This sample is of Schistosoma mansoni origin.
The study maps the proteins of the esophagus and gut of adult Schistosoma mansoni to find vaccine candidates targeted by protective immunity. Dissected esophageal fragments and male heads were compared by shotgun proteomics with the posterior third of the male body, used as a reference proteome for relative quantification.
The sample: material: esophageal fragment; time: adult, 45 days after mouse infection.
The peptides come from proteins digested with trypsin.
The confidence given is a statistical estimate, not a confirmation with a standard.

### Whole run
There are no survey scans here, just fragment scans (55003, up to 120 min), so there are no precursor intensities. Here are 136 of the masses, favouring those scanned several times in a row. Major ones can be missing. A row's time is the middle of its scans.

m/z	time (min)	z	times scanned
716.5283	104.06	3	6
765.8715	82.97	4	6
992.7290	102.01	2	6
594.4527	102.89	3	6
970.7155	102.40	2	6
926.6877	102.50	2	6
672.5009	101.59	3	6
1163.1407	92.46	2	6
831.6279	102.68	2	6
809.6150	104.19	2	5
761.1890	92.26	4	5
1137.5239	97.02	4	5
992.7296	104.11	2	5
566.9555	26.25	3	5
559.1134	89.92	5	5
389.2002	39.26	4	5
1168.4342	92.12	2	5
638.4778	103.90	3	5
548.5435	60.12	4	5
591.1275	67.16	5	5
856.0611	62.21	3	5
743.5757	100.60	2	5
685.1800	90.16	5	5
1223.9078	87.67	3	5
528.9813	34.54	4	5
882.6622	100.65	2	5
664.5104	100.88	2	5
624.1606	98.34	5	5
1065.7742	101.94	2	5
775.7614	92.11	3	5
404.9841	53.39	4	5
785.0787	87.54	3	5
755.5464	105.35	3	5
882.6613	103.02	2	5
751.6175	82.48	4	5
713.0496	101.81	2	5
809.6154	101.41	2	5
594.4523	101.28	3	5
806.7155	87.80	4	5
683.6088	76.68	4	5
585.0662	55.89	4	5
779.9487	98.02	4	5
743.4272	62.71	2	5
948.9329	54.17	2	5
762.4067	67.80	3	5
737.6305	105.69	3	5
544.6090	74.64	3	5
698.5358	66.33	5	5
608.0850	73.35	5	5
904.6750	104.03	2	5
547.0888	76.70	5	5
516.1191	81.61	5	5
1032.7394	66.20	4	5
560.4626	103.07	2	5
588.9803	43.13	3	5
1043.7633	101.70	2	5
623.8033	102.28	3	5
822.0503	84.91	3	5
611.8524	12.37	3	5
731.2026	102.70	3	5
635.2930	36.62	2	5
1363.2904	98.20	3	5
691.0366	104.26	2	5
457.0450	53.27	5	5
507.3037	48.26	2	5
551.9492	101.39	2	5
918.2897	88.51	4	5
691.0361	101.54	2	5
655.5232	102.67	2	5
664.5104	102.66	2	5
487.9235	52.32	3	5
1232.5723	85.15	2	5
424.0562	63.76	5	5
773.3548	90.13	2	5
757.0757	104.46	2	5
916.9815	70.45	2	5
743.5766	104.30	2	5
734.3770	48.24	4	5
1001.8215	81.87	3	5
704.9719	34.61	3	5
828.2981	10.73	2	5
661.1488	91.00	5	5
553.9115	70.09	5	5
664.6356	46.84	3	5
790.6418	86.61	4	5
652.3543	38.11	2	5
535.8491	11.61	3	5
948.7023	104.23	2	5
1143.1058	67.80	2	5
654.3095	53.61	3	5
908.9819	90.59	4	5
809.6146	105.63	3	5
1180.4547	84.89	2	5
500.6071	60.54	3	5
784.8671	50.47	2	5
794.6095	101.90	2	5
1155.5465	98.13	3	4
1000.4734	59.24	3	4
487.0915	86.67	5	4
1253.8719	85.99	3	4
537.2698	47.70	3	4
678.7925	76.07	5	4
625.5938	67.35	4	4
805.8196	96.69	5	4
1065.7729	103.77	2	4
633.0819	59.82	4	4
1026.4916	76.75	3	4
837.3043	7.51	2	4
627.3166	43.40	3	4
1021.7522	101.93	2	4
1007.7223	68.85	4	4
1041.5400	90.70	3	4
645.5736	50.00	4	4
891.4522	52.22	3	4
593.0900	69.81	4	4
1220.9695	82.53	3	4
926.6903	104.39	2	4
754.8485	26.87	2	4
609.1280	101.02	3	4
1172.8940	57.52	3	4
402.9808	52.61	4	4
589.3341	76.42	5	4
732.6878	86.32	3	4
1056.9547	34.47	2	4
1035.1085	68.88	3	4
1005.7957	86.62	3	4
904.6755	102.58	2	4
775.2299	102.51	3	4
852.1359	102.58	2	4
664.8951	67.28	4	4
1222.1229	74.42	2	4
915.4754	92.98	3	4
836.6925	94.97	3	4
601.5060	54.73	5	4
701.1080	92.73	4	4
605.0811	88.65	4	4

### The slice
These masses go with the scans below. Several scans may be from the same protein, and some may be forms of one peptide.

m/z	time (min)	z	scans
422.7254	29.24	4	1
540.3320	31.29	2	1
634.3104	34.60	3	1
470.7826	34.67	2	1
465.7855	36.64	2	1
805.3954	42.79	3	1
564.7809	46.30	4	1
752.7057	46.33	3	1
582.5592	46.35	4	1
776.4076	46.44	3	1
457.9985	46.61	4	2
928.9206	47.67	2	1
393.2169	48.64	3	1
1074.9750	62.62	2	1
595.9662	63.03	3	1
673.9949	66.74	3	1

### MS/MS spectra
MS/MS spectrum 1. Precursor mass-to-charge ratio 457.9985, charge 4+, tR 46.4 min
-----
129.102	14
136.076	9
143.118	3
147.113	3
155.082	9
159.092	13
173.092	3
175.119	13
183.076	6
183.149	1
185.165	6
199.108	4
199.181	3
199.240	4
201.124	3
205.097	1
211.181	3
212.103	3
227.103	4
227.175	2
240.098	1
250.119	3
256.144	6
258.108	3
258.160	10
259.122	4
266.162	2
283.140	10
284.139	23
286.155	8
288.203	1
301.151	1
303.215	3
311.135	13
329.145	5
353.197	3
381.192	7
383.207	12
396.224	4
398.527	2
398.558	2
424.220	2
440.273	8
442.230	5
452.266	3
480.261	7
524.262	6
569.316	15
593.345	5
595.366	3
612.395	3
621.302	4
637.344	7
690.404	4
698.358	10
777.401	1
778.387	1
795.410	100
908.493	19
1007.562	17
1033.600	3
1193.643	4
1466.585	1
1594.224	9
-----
Shortlist:
1. EAGAIPPWVIPEEHKR: firm
Annotated peaks:
imm(W) 159.092
a2 173.092
y1 175.119
b2-H2O 183.076
internal PE-CO 199.108
internal PE 227.103
b3-H2O 240.098
internal PW-CO 256.144
b3 258.108
internal WV-CO 258.160
internal HK 266.162
internal PW 284.139
internal WV 286.155
a4 301.151
y2 303.215
b4-H2O 311.135
b4 329.145
internal PPW 381.192
internal PWV 383.207
b5-H2O 424.220
y3 440.273
b5 442.230
internal PPWV 480.261
y4 569.316
internal PPWVI 593.345
internal PEEHK 621.302
y10-NH3^2 637.344
y5 698.358
y6-H2O 777.401
y6-NH3 778.387
y6 795.410
y7 908.493
y8 1007.562
y9 1193.643

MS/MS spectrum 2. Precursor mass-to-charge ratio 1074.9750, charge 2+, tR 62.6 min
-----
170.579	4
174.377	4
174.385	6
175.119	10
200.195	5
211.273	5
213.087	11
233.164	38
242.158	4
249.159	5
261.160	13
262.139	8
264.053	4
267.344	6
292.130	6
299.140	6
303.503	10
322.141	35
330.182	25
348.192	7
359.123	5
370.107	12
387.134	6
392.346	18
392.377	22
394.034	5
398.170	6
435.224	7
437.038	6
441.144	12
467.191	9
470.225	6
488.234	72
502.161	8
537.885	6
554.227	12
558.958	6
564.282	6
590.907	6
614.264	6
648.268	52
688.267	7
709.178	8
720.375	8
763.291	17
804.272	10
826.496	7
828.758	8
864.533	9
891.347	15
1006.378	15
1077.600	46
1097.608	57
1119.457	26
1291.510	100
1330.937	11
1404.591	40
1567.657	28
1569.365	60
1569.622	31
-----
Shortlist:
1. FLSAYYIGDLDQDC[+57.0215]PEDK: firm
Annotated peaks:
a2 233.164
b2 261.160
y2 262.139
internal SAY 322.141
b3-H2O 330.182
b3 348.192
internal C[+57.0215]PE 387.134
internal AYY 398.170
internal LSAY 435.224
y4-H2O 470.225
y4 488.234
internal DC[+57.0215]PE 502.161
b5-H2O 564.282
y5 648.268
y6 763.291
y7 891.347
y8 1006.378
y9 1119.457
y11 1291.510
y12 1404.591
y13 1567.657

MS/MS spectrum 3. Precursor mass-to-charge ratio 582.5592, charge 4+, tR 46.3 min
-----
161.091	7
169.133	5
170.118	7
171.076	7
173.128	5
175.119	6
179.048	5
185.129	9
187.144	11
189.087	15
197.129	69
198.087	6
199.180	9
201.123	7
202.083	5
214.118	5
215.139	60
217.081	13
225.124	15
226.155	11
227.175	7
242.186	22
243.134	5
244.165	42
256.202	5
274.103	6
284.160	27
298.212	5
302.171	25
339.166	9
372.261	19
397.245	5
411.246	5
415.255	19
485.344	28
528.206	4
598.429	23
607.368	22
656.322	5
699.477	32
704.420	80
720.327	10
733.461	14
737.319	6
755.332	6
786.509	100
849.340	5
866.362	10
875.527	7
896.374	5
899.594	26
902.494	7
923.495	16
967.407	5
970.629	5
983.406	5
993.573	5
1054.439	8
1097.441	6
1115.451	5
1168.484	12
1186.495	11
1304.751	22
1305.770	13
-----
Shortlist:
1. EINSSDHTISEGSAISTILKPK: good
Annotated peaks:
a2 215.139
b2-H2O 225.124
y2-H2O 226.155
b2 243.134
y2 244.165
internal SEG 274.103
b3-H2O 339.166
y3 372.261
internal ISTI 415.255
y4 485.344
y5 598.429
y6 699.477
y7 786.509
b8-H2O 866.362
y8 899.594
y9 970.629
Apparently also in the isolation window: STITSTDYGLPPVVHR, 3+, precursor 581.64. Ions: y1 175.119, b2 189.087, b3 302.171, y3 411.246, y5 607.368, y6 704.420

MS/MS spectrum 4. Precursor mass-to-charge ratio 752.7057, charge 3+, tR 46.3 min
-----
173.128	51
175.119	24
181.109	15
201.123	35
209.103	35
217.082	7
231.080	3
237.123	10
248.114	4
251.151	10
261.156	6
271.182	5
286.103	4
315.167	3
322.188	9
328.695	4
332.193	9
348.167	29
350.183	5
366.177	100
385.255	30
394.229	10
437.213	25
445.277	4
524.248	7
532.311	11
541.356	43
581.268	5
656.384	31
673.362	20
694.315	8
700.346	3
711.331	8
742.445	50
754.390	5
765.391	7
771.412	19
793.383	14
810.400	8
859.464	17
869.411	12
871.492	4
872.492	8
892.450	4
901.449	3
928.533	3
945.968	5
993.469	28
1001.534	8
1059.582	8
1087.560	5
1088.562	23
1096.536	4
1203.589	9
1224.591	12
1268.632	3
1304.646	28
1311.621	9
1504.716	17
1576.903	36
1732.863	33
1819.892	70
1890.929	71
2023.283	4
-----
Shortlist:
1. DLHASGFSLSGAQVDDDRPIR: good
Annotated peaks:
y1 175.119
internal HA-CO 181.109
a2 201.123
internal HA 209.103
internal LH 251.151
y4^2 271.182
internal LHA 322.188
y5^2 328.695
b3-H2O 348.167
b3 366.177
y3 385.255
b4 437.213
b5 524.248
y4 541.356
b6 581.268
y5 656.384
y6-NH3 754.390
y6 771.412
y7-NH3 869.411
y17-H2O^2 901.449
y18^2 945.968
y9-NH3 1096.536
y11-NH3 1224.591
y12-NH3 1311.621
y16 1732.863
y17 1819.892
y18 1890.929
Apparently also in the isolation window: SLTDSEEPLSLANK, 2+, precursor 752.38. Ions: y2 261.156, y3 332.193, y4 445.277, y5 532.311, y7 742.445, y8 871.492, y10 1087.560

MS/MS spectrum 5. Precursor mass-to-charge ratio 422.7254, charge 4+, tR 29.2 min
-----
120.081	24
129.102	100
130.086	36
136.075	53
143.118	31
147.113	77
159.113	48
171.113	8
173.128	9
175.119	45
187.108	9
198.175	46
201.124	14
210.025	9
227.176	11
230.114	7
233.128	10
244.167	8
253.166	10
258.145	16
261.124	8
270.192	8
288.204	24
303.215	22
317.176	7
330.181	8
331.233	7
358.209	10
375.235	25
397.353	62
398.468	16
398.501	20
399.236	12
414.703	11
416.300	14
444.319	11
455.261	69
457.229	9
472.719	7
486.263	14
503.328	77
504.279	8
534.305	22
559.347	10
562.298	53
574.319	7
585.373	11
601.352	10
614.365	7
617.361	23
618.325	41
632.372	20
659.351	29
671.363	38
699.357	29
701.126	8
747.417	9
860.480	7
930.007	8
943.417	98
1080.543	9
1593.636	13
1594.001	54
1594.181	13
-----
Shortlist:
1. IREYHEDLESIRK: firm
Annotated peaks:
y1-H2O 129.102
y1-NH3 130.086
imm(Y) 136.075
y1 147.113
b2-NH3 253.166
b2 270.192
y2 303.215
b3 399.236
b6^2 414.703
y3 416.300
y8-H2O^2 486.263
y4 503.328
a4 534.305
b4 562.298
y5-H2O 614.365
y5 632.372
a5 671.363
b5 699.357
y7 860.480
b7 943.417

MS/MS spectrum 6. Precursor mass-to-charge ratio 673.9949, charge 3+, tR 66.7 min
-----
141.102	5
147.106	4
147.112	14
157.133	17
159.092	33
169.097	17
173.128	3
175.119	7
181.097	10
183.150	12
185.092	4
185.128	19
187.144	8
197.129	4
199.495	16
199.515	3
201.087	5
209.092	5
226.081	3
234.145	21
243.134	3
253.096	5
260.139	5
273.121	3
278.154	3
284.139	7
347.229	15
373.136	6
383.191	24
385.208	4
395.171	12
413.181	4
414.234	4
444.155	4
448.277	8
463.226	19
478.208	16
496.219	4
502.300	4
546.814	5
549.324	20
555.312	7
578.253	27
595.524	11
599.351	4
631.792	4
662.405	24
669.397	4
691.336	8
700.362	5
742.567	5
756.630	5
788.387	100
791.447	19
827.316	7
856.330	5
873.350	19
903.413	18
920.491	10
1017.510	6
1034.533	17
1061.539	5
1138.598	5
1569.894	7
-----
Shortlist:
1. EPWTMNNLNEELTTISK: firm
Annotated peaks:
y1 147.112
imm(W) 159.092
b2-H2O 209.092
y2 234.145
y3 347.229
internal NEE 373.136
b3-H2O 395.171
b3 413.181
y4 448.277
b4-H2O 496.219
y5 549.324
y6 662.405
y7 791.447
b7-NH3 856.330
b7 873.350
y8 920.491
y9-NH3 1017.510
y9 1034.533

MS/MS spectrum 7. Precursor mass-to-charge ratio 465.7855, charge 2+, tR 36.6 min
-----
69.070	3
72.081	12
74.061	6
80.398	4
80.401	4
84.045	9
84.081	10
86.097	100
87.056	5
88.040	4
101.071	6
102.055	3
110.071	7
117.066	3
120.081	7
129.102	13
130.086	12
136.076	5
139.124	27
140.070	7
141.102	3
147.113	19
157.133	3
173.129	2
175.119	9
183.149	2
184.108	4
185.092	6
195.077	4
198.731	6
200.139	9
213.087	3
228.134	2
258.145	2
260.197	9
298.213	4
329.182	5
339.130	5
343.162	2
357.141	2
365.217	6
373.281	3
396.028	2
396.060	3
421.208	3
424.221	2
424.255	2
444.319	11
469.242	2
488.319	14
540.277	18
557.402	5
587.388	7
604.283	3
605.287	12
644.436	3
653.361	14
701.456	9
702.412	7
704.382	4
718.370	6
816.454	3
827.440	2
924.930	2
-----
Shortlist:
1. QTGSIALIK: firm
Annotated peaks:
imm(T) 74.061
imm(Q-NH3) 84.045
imm(K-NH3) 84.081
imm(L/I) 86.097
a1 101.071
y1-H2O 129.102
y1-NH3 130.086
y1 147.113
b2-NH3 213.087
internal GSI 258.145
y2 260.197
internal IAL 298.213
internal GSIA 329.182
b4-NH3 357.141
y3 373.281
y4 444.319
b5-H2O 469.242
b6-H2O 540.277
y5 557.402
y6 644.436
b7-H2O 653.361
y7 701.456

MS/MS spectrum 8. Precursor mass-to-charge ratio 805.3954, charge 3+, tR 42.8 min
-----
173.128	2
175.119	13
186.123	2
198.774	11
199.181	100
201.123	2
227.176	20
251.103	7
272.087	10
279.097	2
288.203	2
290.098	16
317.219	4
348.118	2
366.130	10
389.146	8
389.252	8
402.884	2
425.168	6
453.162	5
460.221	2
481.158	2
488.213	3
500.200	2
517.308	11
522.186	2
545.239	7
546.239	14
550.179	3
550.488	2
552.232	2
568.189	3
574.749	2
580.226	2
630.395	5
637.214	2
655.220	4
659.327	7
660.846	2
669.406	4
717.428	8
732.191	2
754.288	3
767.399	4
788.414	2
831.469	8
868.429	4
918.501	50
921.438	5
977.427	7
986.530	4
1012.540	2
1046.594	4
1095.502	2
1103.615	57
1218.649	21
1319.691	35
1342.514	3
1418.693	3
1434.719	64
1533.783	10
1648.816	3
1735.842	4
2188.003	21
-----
Shortlist:
1. LISSDYSDVDTDGKSNSLQTIR: firm
Annotated peaks:
internal IS-CO 173.128
y1 175.119
y3-H2O^2 186.123
a2 199.181
internal IS 201.123
b2 227.176
internal YS 251.103
internal SSD-H2O 272.087
internal DY 279.097
y2 288.203
internal SSD 290.098
internal SDY-H2O 348.118
internal SDY 366.130
y3 389.252
internal SSDY 453.162
internal DYSD 481.158
y4 517.308
y5 630.395
y6 717.428
y14^2 767.399
y7 831.469
y16^2 868.429
y8 918.501
y9 1046.594
y10 1103.615
y11 1218.649
y12 1319.691
y13 1434.719
y14 1533.783
y15 1648.816
y16 1735.842
y20 2188.003

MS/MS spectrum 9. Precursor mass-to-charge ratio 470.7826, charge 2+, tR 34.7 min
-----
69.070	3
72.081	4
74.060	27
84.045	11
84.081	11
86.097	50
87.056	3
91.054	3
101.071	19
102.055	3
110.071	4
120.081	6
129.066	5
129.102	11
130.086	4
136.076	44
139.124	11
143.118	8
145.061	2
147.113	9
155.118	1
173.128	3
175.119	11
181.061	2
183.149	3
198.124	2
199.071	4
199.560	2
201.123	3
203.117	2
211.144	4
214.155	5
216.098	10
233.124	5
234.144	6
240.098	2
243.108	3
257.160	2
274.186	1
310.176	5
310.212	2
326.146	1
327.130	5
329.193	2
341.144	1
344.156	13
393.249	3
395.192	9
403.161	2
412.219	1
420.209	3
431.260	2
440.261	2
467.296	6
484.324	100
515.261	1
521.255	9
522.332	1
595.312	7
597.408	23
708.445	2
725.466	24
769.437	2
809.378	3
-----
Shortlist:
1. TNQIPIVR: firm
Annotated peaks:
imm(V) 72.081
a1 74.060
imm(Q-NH3) 84.045
imm(L/I) 86.097
imm(N) 87.056
imm(Q) 101.071
y1 175.119
internal IP-CO 183.149
b2-NH3 199.071
internal IP 211.144
b2 216.098
internal NQ 243.108
y2-NH3 257.160
y2 274.186
internal PIV 310.212
b3-H2O 326.146
b3-NH3 327.130
b3 344.156
y4-NH3 467.296
y4 484.324
y5 597.408
y6-NH3 708.445
y6 725.466

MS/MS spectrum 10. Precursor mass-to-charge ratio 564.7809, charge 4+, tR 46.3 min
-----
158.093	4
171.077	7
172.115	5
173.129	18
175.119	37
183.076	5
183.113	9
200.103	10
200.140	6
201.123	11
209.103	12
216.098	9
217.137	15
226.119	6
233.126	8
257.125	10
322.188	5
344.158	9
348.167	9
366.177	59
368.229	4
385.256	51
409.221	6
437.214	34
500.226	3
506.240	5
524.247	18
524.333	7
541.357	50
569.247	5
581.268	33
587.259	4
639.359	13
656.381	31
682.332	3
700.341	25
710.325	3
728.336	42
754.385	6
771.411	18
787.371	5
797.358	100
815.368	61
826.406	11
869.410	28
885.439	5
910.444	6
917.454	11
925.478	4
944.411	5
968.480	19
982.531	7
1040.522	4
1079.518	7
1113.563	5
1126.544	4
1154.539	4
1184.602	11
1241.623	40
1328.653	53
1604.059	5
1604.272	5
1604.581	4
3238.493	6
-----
Same neutral mass as scan 4, at another charge and at about the same time. Shared peaks include that scan's b4, b5, b6, y1, y3, y4, y5 and y6.
Shortlist:
1. DLHASGFSLSGAQVDDDRPIR: firm
Annotated peaks:
y1-NH3 158.093
y1 175.119
internal AQ 200.103
a2 201.123
internal HA 209.103
internal ASG 216.098
internal GAQ 257.125
internal LHA 322.188
internal SGAQ 344.158
b3-H2O 348.167
b3 366.177
y3-NH3 368.229
y3 385.256
a4 409.221
b4 437.214
b5-H2O 506.240
b5 524.247
y4-NH3 524.333
y4 541.357
b6 581.268
y5-NH3 639.359
y5 656.381
a7 700.341
b7-H2O 710.325
b7 728.336
y6-NH3 754.385
y6 771.411
a8 787.371
b8-H2O 797.358
b8 815.368
y7-NH3 869.410
y17^2 910.444
y8-NH3 968.480
y9 1113.563
y10 1184.602
y11 1241.623
y12 1328.653

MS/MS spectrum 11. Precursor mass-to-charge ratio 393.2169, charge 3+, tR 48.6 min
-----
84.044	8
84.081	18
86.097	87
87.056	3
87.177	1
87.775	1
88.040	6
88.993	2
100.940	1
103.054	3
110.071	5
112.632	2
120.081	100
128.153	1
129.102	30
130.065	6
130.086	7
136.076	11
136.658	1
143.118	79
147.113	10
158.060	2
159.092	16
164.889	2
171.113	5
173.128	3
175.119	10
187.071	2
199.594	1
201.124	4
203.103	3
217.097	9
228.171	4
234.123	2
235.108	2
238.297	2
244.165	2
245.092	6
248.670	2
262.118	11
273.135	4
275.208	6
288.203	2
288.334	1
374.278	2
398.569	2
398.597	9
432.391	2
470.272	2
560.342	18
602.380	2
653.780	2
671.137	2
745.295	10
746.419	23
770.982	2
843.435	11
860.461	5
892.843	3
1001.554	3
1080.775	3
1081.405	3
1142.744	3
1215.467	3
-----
Shortlist:
1. GLFNWGEVKK: firm
Annotated peaks:
imm(E-H2O) 84.044
imm(K-NH3) 84.081
imm(L/I) 86.097
imm(N) 87.056
imm(F) 120.081
y1-H2O 129.102
y1-NH3 130.086
a2 143.118
y1 147.113
imm(W) 159.092
b2 171.113
internal GE 187.071
internal VK 228.171
internal FN-CO 234.123
internal FN 262.118
y2 275.208
y3 374.278
y5 560.342
y6 746.419
y7-NH3 843.435
y7 860.461

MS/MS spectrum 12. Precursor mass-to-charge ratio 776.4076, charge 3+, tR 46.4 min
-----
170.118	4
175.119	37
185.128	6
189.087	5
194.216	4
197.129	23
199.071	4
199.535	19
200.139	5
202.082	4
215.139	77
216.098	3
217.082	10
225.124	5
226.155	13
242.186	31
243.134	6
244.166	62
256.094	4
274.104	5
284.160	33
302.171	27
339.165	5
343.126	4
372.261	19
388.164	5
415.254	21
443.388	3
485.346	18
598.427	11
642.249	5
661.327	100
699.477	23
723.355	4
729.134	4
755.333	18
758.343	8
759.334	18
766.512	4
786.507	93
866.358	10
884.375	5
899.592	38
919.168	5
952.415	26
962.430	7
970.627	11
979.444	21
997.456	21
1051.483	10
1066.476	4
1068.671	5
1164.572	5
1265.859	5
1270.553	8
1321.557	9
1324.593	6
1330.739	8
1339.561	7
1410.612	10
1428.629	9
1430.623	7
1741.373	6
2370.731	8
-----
The same neutral mass as scan 3, in a different charge state and at about the same time. Shared peaks include scan 3's y2, y3, y4, y5, y6, y7, y8 and y9.
Shortlist:
1. EINSSDHTISEGSAISTILKPK: firm
Annotated peaks:
internal AI 185.128
internal ST 189.087
internal SE-H2O 199.071
internal NS 202.082
a2 215.139
internal GSA 216.098
internal SE 217.082
b2-H2O 225.124
y2-H2O 226.155
internal LK 242.186
b2 243.134
y2 244.166
internal SEG-H2O 256.094
internal SEG 274.104
internal TIS-H2O 284.160
internal TIS 302.171
b3-H2O 339.165
y3 372.261
internal ISTI 415.254
y4 485.346
y5 598.427
y6 699.477
y7 786.507
b8-H2O 866.358
b8 884.375
y8 899.592
y9 970.627
b9-H2O 979.444
b9 997.456
b10-H2O 1066.476
b12 1270.553
b14-H2O 1410.612
b14 1428.629

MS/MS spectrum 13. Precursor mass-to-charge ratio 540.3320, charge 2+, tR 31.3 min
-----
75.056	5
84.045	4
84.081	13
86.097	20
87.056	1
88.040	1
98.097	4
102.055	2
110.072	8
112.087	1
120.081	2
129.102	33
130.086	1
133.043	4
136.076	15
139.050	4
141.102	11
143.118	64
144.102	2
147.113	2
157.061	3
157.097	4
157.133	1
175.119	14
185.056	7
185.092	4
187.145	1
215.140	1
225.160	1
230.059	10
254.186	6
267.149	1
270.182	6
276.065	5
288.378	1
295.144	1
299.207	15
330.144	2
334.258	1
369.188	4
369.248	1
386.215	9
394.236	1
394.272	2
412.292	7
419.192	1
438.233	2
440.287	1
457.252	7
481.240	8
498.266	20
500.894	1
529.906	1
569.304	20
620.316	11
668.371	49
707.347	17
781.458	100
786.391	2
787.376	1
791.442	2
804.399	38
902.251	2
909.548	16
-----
Shortlist: no reliable match

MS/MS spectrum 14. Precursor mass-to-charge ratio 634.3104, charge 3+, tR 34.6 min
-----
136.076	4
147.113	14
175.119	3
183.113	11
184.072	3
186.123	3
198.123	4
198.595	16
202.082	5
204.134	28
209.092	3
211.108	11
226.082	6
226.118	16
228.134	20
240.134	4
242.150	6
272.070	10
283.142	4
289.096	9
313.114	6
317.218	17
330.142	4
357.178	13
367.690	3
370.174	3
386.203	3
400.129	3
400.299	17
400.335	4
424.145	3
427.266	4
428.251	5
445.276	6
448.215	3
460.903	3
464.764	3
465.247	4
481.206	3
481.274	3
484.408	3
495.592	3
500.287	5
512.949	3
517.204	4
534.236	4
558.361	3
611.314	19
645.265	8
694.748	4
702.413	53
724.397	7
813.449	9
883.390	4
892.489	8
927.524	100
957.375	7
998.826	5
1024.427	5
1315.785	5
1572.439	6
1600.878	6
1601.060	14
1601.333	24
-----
Shortlist:
1. LNEC[+57.0215]QSNQPQGSLQIGK: firm
Annotated peaks:
y1 147.113
internal SN-H2O 184.072
y2-H2O 186.123
internal QP-CO 198.123
internal SN 202.082
y2 204.134
b2-NH3 211.108
internal QP 226.118
b2 228.134
internal LQ 242.150
internal PQG 283.142
internal C[+57.0215]Q 289.096
y3 317.218
internal QSN 330.142
b3 357.178
internal PQGS 370.174
internal QGSL 386.203
y4-H2O 427.266
y4-NH3 428.251
y4 445.276
b4 517.204
y5 558.361
internal PQGSLQ 611.314
b5 645.265
y7 702.413
y8-NH3 813.449
y9 927.524
b8-NH3 957.375

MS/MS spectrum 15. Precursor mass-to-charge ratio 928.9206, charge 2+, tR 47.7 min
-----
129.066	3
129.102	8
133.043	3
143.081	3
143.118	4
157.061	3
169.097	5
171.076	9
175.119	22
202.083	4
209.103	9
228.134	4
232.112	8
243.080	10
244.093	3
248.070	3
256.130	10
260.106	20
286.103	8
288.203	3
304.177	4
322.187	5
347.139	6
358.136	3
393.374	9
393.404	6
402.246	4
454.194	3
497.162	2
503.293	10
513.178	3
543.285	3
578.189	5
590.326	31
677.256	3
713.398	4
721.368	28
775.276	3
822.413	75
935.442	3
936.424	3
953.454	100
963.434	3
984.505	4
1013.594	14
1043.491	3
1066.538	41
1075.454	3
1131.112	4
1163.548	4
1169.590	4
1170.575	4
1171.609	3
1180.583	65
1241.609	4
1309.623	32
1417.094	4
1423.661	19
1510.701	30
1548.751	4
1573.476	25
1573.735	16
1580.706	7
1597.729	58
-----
Shortlist:
1. VC[+57.0215]SSNENLMTMSTNIR: firm
Annotated peaks:
imm(C(cam)) 133.043
y1 175.119
internal SN 202.083
internal NL 228.134
a2 232.112
internal NE 244.093
internal C[+57.0215]S 248.070
b2 260.106
y2 288.203
b3 347.139
internal NEN 358.136
y3 402.246
y4 503.293
y5 590.326
b6 677.256
y6 721.368
y7 822.413
y8-H2O 935.442
y8-NH3 936.424
y8 953.454
y9 1066.538
y10-NH3 1163.548
y10 1180.583
y11 1309.623
y12 1423.661
y13 1510.701
y14-NH3 1580.706
y14 1597.729

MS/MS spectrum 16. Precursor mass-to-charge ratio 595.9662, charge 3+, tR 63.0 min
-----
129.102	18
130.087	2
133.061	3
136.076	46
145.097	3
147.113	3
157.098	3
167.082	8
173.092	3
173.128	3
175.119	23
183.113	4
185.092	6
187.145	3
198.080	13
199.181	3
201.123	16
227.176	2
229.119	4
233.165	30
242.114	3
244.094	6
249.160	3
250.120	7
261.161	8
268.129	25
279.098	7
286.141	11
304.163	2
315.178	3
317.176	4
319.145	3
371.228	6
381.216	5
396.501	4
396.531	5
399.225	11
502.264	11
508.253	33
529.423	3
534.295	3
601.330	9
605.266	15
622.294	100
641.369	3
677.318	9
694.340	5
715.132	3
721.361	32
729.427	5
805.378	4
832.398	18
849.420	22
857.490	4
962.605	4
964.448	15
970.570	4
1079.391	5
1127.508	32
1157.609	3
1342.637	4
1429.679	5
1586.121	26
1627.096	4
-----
Shortlist:
1. LFPSTIYDQVNGFER: firm
Annotated peaks:
imm(Y) 136.076
internal PS-CO 157.098
internal PS-H2O 167.082
y1 175.119
internal PS 185.092
a2 233.165
internal DQ 244.094
b2 261.161
internal PST-H2O 268.129
internal YD 279.098
internal PST 286.141
y2 304.163
internal PSTI 399.225
y4 508.253
y5-NH3 605.266
y5 622.294
b6-H2O 641.369
internal PSTIYD 677.318
y6 721.361
y7-NH3 832.398
y7 849.420
y8 964.448
y9 1127.508

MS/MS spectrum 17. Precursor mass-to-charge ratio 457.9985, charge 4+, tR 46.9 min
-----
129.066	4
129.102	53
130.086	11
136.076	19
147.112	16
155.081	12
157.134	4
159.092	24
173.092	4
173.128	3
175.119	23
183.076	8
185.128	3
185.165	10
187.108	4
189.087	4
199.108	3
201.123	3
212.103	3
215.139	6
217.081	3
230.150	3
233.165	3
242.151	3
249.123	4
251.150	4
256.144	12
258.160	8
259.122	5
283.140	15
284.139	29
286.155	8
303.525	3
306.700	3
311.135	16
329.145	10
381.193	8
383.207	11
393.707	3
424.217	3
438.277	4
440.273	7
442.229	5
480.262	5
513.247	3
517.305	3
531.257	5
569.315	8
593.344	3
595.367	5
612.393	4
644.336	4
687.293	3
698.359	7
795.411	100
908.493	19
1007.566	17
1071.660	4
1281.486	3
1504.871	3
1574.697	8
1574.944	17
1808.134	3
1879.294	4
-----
Same precursor as scan 1. The peaks in common include scan 1's b5, y1, y3, y4, y5, y6, y7 and y8.
Shortlist:
1. EAGAIPPWVIPEEHKR: firm
Annotated peaks:
internal AG 129.066
internal AI-CO 157.134
imm(W) 159.092
a2 173.092
y1 175.119
b2-H2O 183.076
internal AI 185.128
internal GAI 242.151
internal PW-CO 256.144
internal WV-CO 258.160
internal PW 284.139
internal WV 286.155
b4-H2O 311.135
b4 329.145
internal PPW 381.193
internal PWV 383.207
b5-H2O 424.217
y3 440.273
b5 442.229
internal PPWV 480.262
y4 569.315
internal PPWVI 593.344
y5 698.359
y6 795.411
y7 908.493
y8 1007.566

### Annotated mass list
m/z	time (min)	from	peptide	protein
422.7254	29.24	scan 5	IREYHEDLESIRK	Fatty acid desaturase, putative (A0A3Q0KLZ3)
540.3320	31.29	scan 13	unassigned	-
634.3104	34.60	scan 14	LNEC[+57.0215]QSNQPQGSLQIGK	dihydropyrimidinase (A0A3Q0KUM2)
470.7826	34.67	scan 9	TNQIPIVR	dihydropyrimidinase (A0A3Q0KUM2)
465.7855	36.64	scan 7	QTGSIALIK	dihydropyrimidinase (A0A3Q0KUM2)
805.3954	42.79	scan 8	LISSDYSDVDTDGKSNSLQTIR	dihydropyrimidinase (A0A3Q0KUM2)
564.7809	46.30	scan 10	DLHASGFSLSGAQVDDDRPIR	dihydropyrimidinase (A0A3Q0KUM2)
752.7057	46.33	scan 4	DLHASGFSLSGAQVDDDRPIR	dihydropyrimidinase (A0A3Q0KUM2)
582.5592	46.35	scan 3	EINSSDHTISEGSAISTILKPK	dihydropyrimidinase (A0A3Q0KUM2)
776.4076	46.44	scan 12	EINSSDHTISEGSAISTILKPK	dihydropyrimidinase (A0A3Q0KUM2)
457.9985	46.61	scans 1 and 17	EAGAIPPWVIPEEHKR	dihydropyrimidinase (A0A3Q0KUM2)
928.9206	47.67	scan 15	VC[+57.0215]SSNENLMTMSTNIR	dihydropyrimidinase (A0A3Q0KUM2)
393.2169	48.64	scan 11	GLFNWGEVKK	Fatty acid desaturase, putative (A0A3Q0KLZ3)
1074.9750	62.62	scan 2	FLSAYYIGDLDQDC[+57.0215]PEDK	Fatty acid desaturase, putative (A0A3Q0KLZ3)
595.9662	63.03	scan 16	LFPSTIYDQVNGFER	dihydropyrimidinase (A0A3Q0KUM2)
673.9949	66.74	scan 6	EPWTMNNLNEELTTISK	dihydropyrimidinase (A0A3Q0KUM2)

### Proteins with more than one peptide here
- Scans 1, 3, 4, 6, 7, 8, 9, 10, 12, 14, 15, 16 and 17: 10 peptides of dihydropyrimidinase (A0A3Q0KUM2). These scans cover residues 6-21, 41-62, 245-253, 353-374, 472-503, 507-531, 548-563 and 570-590 of its 606 residues.
- Scans 2, 5 and 11: 3 peptides of Fatty acid desaturase, putative (A0A3Q0KLZ3). These scans cover residues 4-13, 70-87 and 93-105 of its 444 residues.